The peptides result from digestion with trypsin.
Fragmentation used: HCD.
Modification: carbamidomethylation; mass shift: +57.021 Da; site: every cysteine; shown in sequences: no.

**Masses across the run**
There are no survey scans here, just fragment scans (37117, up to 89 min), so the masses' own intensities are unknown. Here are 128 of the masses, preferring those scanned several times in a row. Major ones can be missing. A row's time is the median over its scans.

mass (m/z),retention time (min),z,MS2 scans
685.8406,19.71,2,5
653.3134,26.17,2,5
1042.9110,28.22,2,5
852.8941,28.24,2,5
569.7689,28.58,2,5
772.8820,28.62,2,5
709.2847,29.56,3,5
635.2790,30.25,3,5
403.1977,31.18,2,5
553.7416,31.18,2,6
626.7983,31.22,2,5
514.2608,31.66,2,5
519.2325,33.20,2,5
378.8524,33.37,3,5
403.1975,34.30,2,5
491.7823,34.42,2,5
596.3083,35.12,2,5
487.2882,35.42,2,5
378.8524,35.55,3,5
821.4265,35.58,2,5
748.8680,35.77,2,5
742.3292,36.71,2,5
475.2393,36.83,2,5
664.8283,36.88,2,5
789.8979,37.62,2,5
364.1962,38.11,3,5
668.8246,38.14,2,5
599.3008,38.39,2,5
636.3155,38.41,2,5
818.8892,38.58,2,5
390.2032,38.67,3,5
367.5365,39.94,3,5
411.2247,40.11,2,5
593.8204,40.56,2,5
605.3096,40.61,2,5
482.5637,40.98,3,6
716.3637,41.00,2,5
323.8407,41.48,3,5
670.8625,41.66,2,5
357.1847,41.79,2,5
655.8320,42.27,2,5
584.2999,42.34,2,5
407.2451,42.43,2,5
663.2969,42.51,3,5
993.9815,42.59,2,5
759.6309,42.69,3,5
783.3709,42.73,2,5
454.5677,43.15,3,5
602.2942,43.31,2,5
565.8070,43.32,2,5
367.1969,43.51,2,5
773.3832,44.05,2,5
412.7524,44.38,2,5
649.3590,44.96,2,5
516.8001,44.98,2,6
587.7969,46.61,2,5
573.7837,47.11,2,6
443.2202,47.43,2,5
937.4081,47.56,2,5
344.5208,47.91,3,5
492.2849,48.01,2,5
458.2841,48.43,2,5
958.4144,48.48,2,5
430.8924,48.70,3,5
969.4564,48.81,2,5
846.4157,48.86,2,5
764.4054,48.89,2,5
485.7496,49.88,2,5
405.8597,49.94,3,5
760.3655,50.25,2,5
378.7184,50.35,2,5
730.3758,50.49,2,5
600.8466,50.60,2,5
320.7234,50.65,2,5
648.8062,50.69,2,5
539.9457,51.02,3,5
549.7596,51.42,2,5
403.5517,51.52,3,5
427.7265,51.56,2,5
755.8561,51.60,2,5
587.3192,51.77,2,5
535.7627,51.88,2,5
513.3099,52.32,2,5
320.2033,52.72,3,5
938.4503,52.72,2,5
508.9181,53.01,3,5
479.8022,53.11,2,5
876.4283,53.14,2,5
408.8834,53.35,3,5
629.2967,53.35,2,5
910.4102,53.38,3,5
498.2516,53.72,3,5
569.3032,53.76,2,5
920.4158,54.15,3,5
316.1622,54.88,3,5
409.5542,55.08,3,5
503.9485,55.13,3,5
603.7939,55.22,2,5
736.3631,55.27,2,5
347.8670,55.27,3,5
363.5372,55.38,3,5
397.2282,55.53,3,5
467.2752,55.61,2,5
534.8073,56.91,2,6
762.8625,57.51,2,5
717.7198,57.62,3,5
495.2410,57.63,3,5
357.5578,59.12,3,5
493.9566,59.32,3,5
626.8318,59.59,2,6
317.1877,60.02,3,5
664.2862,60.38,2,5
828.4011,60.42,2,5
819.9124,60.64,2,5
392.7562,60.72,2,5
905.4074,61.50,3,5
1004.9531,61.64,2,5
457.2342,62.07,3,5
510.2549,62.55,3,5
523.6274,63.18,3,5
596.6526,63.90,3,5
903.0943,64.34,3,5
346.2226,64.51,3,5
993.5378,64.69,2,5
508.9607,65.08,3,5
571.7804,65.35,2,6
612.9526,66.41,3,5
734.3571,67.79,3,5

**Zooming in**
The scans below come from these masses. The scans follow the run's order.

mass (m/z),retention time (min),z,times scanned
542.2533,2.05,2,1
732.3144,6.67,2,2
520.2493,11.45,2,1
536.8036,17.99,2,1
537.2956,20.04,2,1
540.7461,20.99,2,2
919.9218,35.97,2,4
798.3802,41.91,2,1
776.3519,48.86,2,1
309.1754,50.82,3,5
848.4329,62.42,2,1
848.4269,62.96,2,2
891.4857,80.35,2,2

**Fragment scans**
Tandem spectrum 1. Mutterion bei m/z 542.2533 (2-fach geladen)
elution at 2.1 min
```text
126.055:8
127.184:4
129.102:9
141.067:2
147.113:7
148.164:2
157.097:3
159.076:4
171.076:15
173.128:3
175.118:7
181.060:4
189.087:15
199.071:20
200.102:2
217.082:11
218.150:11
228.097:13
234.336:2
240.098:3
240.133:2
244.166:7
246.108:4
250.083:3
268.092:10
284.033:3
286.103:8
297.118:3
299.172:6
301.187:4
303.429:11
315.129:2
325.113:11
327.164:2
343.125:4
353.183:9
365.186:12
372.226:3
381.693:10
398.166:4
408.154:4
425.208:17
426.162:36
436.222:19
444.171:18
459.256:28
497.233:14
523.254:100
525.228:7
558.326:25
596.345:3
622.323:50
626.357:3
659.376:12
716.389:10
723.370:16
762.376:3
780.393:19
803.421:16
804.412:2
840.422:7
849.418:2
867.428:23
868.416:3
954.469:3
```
Ion assignments: y1-H2O+ 129.102, int GT-H2O 141.067, y1+ 147.113, int GT 159.076, a2+ 189.087, b2-H2O+ 199.071, b2+ 217.082, y2+ 218.150, int SGT-H2O 228.097, int SGT 246.108, b3-H2O+ 286.103, y3-CH4SO+ 301.187, b4-H2O+ 343.125, y7-H2O++ 353.183, y3+ 365.186, y4-CH4SO+ 372.226, y8-H2O++ 381.693, y9-H2O++ 425.208, y4+ 436.222, b5-H2O+ 444.171, y5-CH4SO+ 459.256, y5+ 523.254, y6-CH4SO+ 558.326, y6+ 622.323, y7-CH4SO+ 659.376, y8-CH4SO+ 716.389, y7+ 723.370, y8-H2O+ 762.376, y8+ 780.393, y9-CH4SO+ 803.421, y9-H2O+ 849.418, y9+ 867.428
Sequences that fit:
1. ESSGTVSAM[+15.9949]AK | 99%

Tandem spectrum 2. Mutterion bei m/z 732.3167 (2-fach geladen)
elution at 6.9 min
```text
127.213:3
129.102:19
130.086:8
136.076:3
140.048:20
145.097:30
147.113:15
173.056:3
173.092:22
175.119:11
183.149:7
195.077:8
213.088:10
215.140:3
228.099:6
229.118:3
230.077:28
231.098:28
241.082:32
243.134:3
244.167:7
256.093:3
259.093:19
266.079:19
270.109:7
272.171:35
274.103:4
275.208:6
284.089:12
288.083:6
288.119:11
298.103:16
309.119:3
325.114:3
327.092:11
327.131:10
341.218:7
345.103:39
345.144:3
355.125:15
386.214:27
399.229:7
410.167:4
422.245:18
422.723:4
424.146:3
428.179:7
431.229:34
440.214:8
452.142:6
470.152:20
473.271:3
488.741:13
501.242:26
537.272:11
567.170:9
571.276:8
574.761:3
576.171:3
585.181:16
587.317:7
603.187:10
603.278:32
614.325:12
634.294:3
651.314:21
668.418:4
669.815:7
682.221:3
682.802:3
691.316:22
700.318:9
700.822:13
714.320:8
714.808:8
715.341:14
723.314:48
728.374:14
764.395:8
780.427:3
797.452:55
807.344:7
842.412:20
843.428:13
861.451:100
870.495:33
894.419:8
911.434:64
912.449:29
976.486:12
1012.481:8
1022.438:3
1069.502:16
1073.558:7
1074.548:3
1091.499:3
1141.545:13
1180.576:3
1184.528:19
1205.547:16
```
Ion assignments: y1-H2O+ 129.102, y1-NH3+ 130.086, y1+ 147.113, int GGD 230.077, a2+ 231.098, b2-H2O+ 241.082, b2+ 259.093, y2+ 275.208, int GDD 288.083, a3+ 288.119, b3-H2O+ 298.103, int GGDD 345.103, b4-H2O+ 355.125, y7-CH4SO++ 399.229, y3+ 422.245, y7++ 431.229, int DPLN 440.214, b5-H2O+ 470.152, y4-CH4SO+ 473.271, y8++ 488.741, y4+ 537.272, y11-CH4SO++ 571.276, y10++ 574.761, b6-H2O+ 585.181, y5-CH4SO+ 587.317, b6+ 603.187, y11++ 603.278, y5-NH3+ 634.294, y5+ 651.314, parent-CH4SO++ 700.318, parent-CH4SO++ isotope 700.822, int PLNDM[+15.9949]K 715.341, parent-H2O++ 723.314, y6+ 764.395, y7-CH4SO+ 797.452, y7-H2O+ 843.428, y7+ 861.451, y8+ 976.486, y9+ 1091.499, y11-CH4SO+ 1141.545, y11+ 1205.547
Sequences that fit:
1. EEGGDDPLNDM[+15.9949]KK | 99%

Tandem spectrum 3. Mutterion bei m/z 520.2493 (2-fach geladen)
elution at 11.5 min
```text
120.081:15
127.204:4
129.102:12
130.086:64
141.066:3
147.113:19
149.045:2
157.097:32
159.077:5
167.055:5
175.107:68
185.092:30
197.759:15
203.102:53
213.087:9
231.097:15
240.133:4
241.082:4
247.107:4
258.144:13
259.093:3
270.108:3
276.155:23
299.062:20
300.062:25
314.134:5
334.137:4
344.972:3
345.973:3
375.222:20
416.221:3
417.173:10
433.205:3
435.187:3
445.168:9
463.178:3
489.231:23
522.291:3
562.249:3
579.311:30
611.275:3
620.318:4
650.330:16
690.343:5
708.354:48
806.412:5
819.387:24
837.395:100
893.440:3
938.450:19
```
Ion assignments: F immonium 120.081, y1-H2O+ 129.102, y1-NH3+ 130.086, y1+ 147.113, a2+ 175.107, b2-H2O+ 185.092, b2+ 203.102, int TE-H2O 213.087, int TE 231.097, int EE-H2O 241.082, y2-H2O+ 258.144, int EE 259.093, y2+ 276.155, b3-H2O+ 314.134, int EGF 334.137, y3+ 375.222, int EGFV 433.205, int EEGF 463.178, y4+ 522.291, y5+ 579.311, y6-H2O+ 690.343, y6+ 708.354, y7-H2O+ 819.387, y7+ 837.395, y8+ 938.450
Sequences that fit:
1. TTEEGFVEK | 99%

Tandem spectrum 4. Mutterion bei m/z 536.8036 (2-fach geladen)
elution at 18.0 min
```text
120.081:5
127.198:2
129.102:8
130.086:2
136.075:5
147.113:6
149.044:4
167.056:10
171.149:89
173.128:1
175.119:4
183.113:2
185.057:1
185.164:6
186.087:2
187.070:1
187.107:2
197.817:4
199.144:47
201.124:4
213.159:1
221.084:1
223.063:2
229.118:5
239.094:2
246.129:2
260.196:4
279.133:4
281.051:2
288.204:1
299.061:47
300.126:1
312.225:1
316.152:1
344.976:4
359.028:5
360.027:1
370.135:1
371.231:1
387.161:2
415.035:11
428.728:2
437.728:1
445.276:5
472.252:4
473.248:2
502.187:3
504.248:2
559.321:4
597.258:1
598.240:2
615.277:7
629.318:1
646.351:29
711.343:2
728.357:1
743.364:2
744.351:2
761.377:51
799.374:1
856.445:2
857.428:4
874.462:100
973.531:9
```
Ion assignments: y1-H2O+ 129.102, y1-NH3+ 130.086, y1+ 147.113, a2+ 171.149, int VI-CO 185.164, int GQ 186.087, b2+ 199.144, int ID-CO 201.124, int VI 213.159, int ID 229.118, y2+ 260.196, b3+ 312.225, int IDS 316.152, y3-NH3+ 371.231, int SNGQ 387.161, y8-H2O++ 428.728, y4+ 445.276, y5+ 559.321, y6-NH3+ 629.318, y6+ 646.351, y7-H2O+ 743.364, y7-NH3+ 744.351, y7+ 761.377, y8-H2O+ 856.445, y8-NH3+ 857.428, y8+ 874.462, y9+ 973.531
Sequences that fit:
1. VVIDSNGQIK | 99%

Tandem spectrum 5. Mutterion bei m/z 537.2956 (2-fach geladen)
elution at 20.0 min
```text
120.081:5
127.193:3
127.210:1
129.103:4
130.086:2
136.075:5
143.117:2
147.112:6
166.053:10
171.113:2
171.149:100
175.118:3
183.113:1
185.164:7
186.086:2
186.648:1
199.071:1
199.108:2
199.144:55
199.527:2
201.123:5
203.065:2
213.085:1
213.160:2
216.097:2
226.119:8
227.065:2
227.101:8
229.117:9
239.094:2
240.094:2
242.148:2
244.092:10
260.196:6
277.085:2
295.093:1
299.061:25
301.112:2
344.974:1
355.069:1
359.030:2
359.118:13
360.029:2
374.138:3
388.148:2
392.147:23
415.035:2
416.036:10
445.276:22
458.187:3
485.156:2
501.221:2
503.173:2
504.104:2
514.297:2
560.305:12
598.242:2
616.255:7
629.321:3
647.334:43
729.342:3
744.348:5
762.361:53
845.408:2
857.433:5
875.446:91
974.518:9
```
Relative to scan 4, this peptide measures about 0.98 Da heavier. Shared peaks include that scan's b2+, y1+, y2+ and y4+. Shifted by that mass: scan 4's y5+ to 560.305, y6+ to 647.334, y7+ to 762.361, y8+ to 875.446, y9+ to 974.518.
Ion assignments: y1-H2O+ 129.103, y1-NH3+ 130.086, y1+ 147.112, a2+ 171.149, int VI-CO 185.164, int GQ 186.086, b2+ 199.144, int ID-CO 201.123, int DS 203.065, int VI 213.160, int ID 229.117, int QI 242.148, y2+ 260.196, int N[+0.9840]GQ 301.112, int SN[+0.9840]GQ 388.148, y4+ 445.276, y5+ 560.305, y6+ 647.334, y7-H2O+ 744.348, y7+ 762.361, y8-H2O+ 857.433, y8+ 875.446, y9+ 974.518
Sequences that fit:
1. VVIDSN[+0.9840]GQIK | 99%

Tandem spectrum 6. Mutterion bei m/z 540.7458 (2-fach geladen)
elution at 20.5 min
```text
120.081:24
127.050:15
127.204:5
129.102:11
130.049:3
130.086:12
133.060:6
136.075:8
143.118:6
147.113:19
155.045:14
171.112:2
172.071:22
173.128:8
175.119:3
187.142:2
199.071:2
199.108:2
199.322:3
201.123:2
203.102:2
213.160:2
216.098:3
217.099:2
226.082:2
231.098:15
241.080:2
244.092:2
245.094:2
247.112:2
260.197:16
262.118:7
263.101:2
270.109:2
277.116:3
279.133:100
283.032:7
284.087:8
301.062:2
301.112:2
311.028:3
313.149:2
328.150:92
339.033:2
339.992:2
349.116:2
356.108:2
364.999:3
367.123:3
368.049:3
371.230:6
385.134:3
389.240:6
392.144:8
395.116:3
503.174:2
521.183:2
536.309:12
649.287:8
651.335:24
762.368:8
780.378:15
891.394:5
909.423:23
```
Ion assignments: F immonium 120.081, y1-H2O+ 129.102, y1-NH3+ 130.086, y1+ 147.113, b2-NH3+ 155.045, b2+ 172.071, y2+ 260.197, b3-NH3+ 284.087, b3+ 301.112, y3-H2O+ 371.230, y3+ 389.240, int EDF 392.144, y4+ 536.309, y5+ 651.335, y6-H2O+ 762.368, y6+ 780.378, y7+ 909.423
Sequences that fit:
1. GNEEDFELK | 99%

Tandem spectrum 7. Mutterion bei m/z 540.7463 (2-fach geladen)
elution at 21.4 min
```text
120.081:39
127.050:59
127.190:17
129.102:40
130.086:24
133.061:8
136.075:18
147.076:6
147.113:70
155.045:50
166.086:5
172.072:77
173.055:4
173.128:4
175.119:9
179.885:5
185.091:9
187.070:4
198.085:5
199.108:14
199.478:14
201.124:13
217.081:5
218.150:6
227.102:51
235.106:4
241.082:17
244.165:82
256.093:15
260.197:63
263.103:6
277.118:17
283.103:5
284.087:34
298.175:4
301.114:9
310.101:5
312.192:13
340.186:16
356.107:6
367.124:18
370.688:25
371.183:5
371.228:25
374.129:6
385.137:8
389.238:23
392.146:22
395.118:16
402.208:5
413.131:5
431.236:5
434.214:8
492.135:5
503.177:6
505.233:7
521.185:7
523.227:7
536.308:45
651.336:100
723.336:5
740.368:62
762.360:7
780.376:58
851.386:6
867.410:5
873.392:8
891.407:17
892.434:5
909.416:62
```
Same precursor as scan 6. Recurring here: scan 6's b3+, y1+, y2+, y3+, y4+, y5+, y6+ and y7+.
Ion assignments: F immonium 120.081, y1-H2O+ 129.102, y1-NH3+ 130.086, y1+ 147.113, b2-NH3+ 155.045, b2+ 172.072, int DF-CO 235.106, y2+ 260.197, int DF 263.103, int FE 277.118, b3-H2O+ 283.103, b3-NH3+ 284.087, b3+ 301.114, y3-H2O+ 371.228, y3+ 389.238, int EDF 392.146, b4-NH3+ 413.131, int DFEL 505.233, int EEDF 521.185, y4+ 536.308, y5+ 651.336, y6-H2O+ 762.360, y6+ 780.376, y7-H2O+ 891.407, y7+ 909.416
Sequences that fit:
1. GNEEDFELK | 99%

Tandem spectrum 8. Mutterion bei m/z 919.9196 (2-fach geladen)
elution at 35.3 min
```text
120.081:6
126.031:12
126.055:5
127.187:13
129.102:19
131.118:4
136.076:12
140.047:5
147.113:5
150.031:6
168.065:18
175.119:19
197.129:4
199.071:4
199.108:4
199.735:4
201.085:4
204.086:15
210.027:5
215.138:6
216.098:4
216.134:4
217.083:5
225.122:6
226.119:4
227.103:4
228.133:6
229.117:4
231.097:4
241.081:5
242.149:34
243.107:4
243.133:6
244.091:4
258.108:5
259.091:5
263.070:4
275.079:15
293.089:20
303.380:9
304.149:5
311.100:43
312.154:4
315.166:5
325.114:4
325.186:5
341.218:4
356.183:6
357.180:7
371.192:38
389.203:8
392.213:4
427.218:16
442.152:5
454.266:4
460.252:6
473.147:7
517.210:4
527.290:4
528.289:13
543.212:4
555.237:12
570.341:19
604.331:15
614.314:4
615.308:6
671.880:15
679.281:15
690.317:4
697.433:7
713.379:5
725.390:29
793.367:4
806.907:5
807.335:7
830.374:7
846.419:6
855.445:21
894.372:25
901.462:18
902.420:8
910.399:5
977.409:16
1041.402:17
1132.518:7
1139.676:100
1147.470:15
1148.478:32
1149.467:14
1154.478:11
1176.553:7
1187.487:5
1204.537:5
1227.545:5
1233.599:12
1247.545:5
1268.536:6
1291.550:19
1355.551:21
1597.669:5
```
Ion assignments: y1+ 175.119, b2-NH3+ 225.122, b2+ 242.149, b3+ 371.192, y6+ 679.281, y7+ 807.335, y8-CH4SO+ 830.374, y8+ 894.372, y9-CH4SO+ 977.409, y9+ 1041.402, y10+ 1154.478, y11-CH4SO+ 1204.537, y11+ 1268.536, y12+ 1355.551, y14+ 1597.669
Sequences that fit:
1. LQEISNLM[+15.9949]SQGGNM[+15.9949]ER | 99%

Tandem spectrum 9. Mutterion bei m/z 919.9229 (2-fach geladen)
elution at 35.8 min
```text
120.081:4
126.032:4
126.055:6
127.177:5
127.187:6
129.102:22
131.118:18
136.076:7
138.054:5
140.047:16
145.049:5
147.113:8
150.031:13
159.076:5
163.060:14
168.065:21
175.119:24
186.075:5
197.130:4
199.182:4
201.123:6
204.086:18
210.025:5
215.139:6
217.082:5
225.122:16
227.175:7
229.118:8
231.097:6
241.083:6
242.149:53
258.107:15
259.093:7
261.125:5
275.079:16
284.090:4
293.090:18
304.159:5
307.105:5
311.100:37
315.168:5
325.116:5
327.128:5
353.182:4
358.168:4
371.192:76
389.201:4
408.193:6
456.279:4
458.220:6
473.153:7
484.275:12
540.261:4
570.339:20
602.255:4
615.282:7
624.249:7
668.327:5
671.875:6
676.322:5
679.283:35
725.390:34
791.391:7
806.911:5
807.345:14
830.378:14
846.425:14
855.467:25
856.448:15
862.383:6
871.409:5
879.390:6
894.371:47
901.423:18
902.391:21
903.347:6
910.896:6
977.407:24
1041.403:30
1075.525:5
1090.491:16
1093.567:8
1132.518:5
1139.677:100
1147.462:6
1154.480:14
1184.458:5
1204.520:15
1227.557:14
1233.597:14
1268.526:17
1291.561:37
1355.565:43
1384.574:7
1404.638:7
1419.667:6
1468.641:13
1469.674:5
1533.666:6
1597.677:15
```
Same precursor as scan 8 and at about the same time. The peaks in common include that scan's y6+, y7+, y8+, y9+, y10+, y11+, y12+ and y14+.
Ion assignments: y1+ 175.119, b2-NH3+ 225.122, b2+ 242.149, y2+ 304.159, int ISN 315.168, b3-H2O+ 353.182, b3+ 371.192, a4+ 456.279, int QEIS 458.220, b4+ 484.275, y6-CH4SO+ 615.282, b6-NH3+ 668.327, y6+ 679.283, y7+ 807.345, y8-CH4SO+ 830.378, y8+ 894.371, y9-CH4SO+ 977.407, y9+ 1041.403, y10-CH4SO+ 1090.491, y10+ 1154.480, y11+ 1268.526, y12-CH4SO+ 1291.561, y12+ 1355.565, y13+ 1468.641, y14+ 1597.677
Sequences that fit:
1. LQEISNLM[+15.9949]SQGGNM[+15.9949]ER | 99%

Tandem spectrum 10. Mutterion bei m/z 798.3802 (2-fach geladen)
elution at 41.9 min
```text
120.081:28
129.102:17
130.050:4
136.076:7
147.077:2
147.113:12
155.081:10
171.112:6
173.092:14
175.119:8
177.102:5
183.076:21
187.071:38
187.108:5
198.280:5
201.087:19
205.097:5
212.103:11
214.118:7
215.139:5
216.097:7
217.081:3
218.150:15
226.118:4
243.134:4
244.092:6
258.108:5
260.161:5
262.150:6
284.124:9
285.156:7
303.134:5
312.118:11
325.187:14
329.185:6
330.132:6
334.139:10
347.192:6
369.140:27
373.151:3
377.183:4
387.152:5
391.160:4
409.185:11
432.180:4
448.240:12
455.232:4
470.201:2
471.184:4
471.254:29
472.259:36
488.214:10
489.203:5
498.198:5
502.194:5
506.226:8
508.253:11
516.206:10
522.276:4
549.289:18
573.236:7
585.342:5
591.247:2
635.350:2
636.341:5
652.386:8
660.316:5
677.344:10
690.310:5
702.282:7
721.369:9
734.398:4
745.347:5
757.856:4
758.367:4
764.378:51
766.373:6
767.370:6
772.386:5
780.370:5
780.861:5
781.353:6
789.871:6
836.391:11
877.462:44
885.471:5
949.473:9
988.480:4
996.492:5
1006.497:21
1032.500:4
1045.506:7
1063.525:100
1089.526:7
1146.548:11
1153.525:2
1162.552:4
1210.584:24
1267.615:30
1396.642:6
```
Ion assignments: b2+ 171.112, y1+ 175.119, y2+ 262.150, b3+ 285.156, y3+ 409.185, y4+ 508.253, y6+ 721.369, parent-NH3++ 789.871, y7+ 836.391, y8-CH4SO+ 885.471, y8+ 949.473, y10-CH4SO+ 1089.526, y11-CH4SO+ 1146.548, y10+ 1153.525
Sequences that fit:
1. IGNTGGM[+15.9949]LDNVVM[+15.9949]SR | 75%
2. IGNTGM[+15.9949]GLDNVVM[+15.9949]SR | 15%
These differ by one swap of neighbours.
Likely interfering peptide: EAEGFGELSQTTEAK, charge 2, m/z 798.88; its peaks: y1+ 147.113, b2+ 201.087, y2+ 218.150, y3+ 347.192, b4+ 387.152, y4+ 448.240, y5+ 549.289, y6+ 677.344, y7+ 764.378, y8+ 877.462, y9+ 1006.497, y10+ 1063.525, y11+ 1210.584, y12+ 1267.615

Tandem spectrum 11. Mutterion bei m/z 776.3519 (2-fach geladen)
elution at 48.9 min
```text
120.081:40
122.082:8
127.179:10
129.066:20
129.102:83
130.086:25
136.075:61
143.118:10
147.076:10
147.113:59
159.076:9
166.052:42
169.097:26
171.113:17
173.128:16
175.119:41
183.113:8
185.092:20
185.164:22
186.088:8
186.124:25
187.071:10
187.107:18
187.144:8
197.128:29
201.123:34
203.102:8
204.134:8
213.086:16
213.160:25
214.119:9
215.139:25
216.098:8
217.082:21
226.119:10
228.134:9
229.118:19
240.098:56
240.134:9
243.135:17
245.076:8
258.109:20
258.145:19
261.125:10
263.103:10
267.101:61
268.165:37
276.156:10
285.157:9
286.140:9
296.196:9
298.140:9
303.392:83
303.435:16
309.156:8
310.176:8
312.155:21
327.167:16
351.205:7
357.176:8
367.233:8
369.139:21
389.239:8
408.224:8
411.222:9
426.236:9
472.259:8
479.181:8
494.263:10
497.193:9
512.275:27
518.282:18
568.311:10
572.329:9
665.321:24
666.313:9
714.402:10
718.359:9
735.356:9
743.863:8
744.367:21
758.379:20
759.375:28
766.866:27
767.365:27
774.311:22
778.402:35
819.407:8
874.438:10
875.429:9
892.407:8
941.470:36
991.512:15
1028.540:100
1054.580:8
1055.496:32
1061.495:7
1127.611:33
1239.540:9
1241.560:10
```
Ion assignments: y1-H2O+ 129.102, y1-NH3+ 130.086, Y immonium 136.075, y1+ 147.113, b2+ 240.098, y2-H2O+ 258.145, y2+ 276.156, b3+ 369.139, y3+ 389.239, b4-H2O+ 479.181, b4+ 497.193, y4+ 518.282, y5+ 665.321, y6-CH4SO+ 714.402, b6+ 774.311, y6+ 778.402, y7+ 941.470, y8-CH4SO+ 991.512, y8+ 1055.496
Sequences that fit:
1. [-17.0265]-QQEQNYLM[+15.9949]ELEK | 99%

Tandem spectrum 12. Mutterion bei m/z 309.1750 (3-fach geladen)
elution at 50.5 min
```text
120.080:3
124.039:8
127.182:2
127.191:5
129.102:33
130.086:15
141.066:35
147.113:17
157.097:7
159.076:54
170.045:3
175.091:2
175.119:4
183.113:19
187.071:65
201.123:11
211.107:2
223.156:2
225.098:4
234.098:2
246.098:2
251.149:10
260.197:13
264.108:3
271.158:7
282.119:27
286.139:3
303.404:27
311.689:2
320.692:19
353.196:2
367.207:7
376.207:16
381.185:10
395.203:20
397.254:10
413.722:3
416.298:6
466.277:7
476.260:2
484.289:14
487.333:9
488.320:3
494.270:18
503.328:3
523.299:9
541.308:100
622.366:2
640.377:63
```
Ion assignments: a2+ 129.102, y1-NH3+ 130.086, y1+ 147.113, b2+ 157.097, int GE-CO 159.076, int GE 187.071, int HL-CO 223.156, int SH 225.098, int HL 251.149, y2+ 260.197, int GSH-H2O 264.108, y5++ 271.158, int GSH 282.119, b3+ 286.139, y6-H2O++ 311.689, y6++ 320.692, y7-H2O++ 376.207, int VGSH 381.185, int GSHL 395.203, y3+ 397.254, y8++ 413.722, y4-H2O+ 466.277, y4+ 484.289, y5-H2O+ 523.299, y5+ 541.308, y6-H2O+ 622.366, y6+ 640.377
Sequences that fit:
1. VGEVGSHLK | 99%

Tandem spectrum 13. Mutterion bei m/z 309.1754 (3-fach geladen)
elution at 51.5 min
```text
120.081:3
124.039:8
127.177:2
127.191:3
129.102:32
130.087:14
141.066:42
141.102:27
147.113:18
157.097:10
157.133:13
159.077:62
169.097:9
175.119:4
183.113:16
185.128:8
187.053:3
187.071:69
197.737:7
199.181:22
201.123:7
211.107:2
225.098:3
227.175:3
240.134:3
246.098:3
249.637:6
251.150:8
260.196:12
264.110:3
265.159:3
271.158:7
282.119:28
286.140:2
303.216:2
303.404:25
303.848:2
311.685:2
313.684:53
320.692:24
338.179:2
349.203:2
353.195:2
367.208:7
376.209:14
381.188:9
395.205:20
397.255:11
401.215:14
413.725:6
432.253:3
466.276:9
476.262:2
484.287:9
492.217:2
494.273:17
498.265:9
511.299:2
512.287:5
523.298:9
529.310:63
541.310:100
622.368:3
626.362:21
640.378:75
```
Same precursor as scan 12. Shared peaks include scan 12's y2+, y3+, y4+, y5+, y5++, y6+, y6++ and y8++.
Ion assignments: a2+ 129.102, y1-NH3+ 130.087, y1+ 147.113, b2+ 157.097, y2+ 260.196, int GSH-H2O 264.110, y5++ 271.158, int GSH 282.119, b3+ 286.140, y6-H2O++ 311.685, y6++ 320.692, int SHL 338.179, y7-H2O++ 376.209, int VGSH 381.188, int GSHL 395.205, y3+ 397.255, y8++ 413.725, y4-H2O+ 466.276, y4+ 484.287, y5-H2O+ 523.298, y5+ 541.310, y6-H2O+ 622.368, y6+ 640.378
Sequences that fit:
1. VGEVGSHLK | 99%

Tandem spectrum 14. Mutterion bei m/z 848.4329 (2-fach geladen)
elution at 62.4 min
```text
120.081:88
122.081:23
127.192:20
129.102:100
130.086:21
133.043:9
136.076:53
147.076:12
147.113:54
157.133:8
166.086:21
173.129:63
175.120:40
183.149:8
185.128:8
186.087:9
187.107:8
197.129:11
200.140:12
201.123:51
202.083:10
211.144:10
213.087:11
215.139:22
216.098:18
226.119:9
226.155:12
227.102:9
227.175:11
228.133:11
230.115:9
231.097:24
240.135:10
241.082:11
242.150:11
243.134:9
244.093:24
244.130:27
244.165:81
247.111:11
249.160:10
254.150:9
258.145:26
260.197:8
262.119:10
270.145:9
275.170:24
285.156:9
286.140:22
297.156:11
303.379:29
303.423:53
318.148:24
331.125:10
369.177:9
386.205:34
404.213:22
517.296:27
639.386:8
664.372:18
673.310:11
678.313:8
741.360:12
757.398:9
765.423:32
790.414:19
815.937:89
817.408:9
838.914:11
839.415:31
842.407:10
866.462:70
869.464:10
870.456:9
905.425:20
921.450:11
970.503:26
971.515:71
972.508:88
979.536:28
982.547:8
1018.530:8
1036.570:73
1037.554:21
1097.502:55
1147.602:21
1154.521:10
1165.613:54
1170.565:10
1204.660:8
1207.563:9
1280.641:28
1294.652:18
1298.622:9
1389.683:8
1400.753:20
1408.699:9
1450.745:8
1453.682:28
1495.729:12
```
Ion assignments: F immonium 120.081, y1-H2O+ 129.102, y1-NH3+ 130.086, y1+ 147.113, a2+ 173.129, b2+ 201.123, y2-NH3+ 258.145, b3-H2O+ 270.145, y2+ 275.170, int SNE 331.125, y3-H2O+ 386.205, y3+ 404.213, y4+ 517.296, y5+ 664.372, y6+ 765.423, parent-H2O++ 839.415, y7+ 866.462, y8+ 979.536, y9+ 1036.570, y10-H2O+ 1147.602, y10+ 1165.613, y11+ 1294.652, y12+ 1408.699, y13+ 1495.729
Sequences that fit:
1. SLSNEEGLTTFIEQK | 90%

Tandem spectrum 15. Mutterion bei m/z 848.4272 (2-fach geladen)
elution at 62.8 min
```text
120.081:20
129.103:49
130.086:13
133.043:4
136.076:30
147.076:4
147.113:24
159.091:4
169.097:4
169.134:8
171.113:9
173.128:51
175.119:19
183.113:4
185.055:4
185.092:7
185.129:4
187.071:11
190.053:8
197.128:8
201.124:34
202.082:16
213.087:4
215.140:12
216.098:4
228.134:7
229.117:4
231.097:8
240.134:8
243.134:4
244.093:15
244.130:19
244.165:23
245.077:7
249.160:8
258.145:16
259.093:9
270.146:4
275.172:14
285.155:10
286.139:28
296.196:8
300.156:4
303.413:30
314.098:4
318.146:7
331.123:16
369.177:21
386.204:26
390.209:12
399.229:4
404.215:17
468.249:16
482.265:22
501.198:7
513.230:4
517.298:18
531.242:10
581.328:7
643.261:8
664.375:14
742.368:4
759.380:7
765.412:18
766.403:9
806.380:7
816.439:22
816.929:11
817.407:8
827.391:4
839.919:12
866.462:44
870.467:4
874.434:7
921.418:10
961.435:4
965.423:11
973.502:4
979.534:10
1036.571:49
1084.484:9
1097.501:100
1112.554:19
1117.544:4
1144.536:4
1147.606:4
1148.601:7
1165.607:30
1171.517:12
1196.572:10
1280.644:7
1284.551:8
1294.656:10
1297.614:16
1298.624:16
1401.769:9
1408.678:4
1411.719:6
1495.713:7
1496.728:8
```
The same precursor as scan 14 and at about the same time. Shared peaks include scan 14's y6+, y7+, y8+, y9+, y10+, y11+, y12+ and y13+.
Ion assignments: F immonium 120.081, y1-H2O+ 129.103, y1-NH3+ 130.086, y1+ 147.113, a2+ 173.128, b2-H2O+ 183.113, b2+ 201.124, y2-NH3+ 258.145, b3-H2O+ 270.146, y2+ 275.172, int EGL 300.156, int SNE 331.123, y3-H2O+ 386.204, y3+ 404.215, b5-H2O+ 513.230, y4+ 517.298, b5+ 531.242, b6-NH3+ 643.261, y5+ 664.375, y6+ 765.412, parent-NH3++ 839.919, y7+ 866.462, y8+ 979.534, y9+ 1036.571, y10-H2O+ 1147.606, y10+ 1165.607, y11+ 1294.656, y12+ 1408.678, y13+ 1495.713, y13+ isotope 1496.728
Sequences that fit:
1. SLSNEEGLTTFIEQK | 99%

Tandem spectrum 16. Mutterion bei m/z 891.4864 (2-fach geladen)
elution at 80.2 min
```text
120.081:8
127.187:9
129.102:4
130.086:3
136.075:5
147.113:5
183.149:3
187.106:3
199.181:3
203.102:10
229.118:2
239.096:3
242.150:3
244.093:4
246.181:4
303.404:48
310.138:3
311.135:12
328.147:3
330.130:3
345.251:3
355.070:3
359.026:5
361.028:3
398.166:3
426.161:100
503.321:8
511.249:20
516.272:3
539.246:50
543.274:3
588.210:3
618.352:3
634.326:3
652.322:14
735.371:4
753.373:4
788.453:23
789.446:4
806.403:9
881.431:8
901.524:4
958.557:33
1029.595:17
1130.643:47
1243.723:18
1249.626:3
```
Ion assignments: y1-H2O+ 129.102, y1-NH3+ 130.086, y1+ 147.113, int DL 229.118, int AGL 242.150, int QD 244.093, y2+ 246.181, b3+ 311.135, y3+ 345.251, a4+ 398.166, b4+ 426.161, y5+ 503.321, a5+ 511.249, b5+ 539.246, y6+ 618.352, b6-H2O+ 634.326, b6+ 652.322, b7-H2O+ 735.371, b7+ 753.373, y8+ 788.453, b8-H2O+ 806.403, b9+ 881.431, y9+ 901.524, y10+ 958.557, y11+ 1029.595, y12+ 1130.643, y13+ 1243.723
Sequences that fit:
1. [-17.0265]-QAQDLITAGLGLDSAVVK | 99%

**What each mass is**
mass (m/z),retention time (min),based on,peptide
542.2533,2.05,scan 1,ESSGTVSAM[+15.9949]AK
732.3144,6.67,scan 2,EEGGDDPLNDM[+15.9949]KK
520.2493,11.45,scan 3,TTEEGFVEK
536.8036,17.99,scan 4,VVIDSNGQIK
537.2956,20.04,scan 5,VVIDSN[+0.9840]GQIK
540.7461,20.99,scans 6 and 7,GNEEDFELK
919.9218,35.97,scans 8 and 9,LQEISNLM[+15.9949]SQGGNM[+15.9949]ER
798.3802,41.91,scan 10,IGNTGGM[+15.9949]LDNVVM[+15.9949]SR (uncertain)
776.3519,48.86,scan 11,[-17.0265]-QQEQNYLM[+15.9949]ELEK
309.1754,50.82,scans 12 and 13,VGEVGSHLK
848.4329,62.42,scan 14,SLSNEEGLTTFIEQK
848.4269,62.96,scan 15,SLSNEEGLTTFIEQK
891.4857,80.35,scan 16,[-17.0265]-QAQDLITAGLGLDSAVVK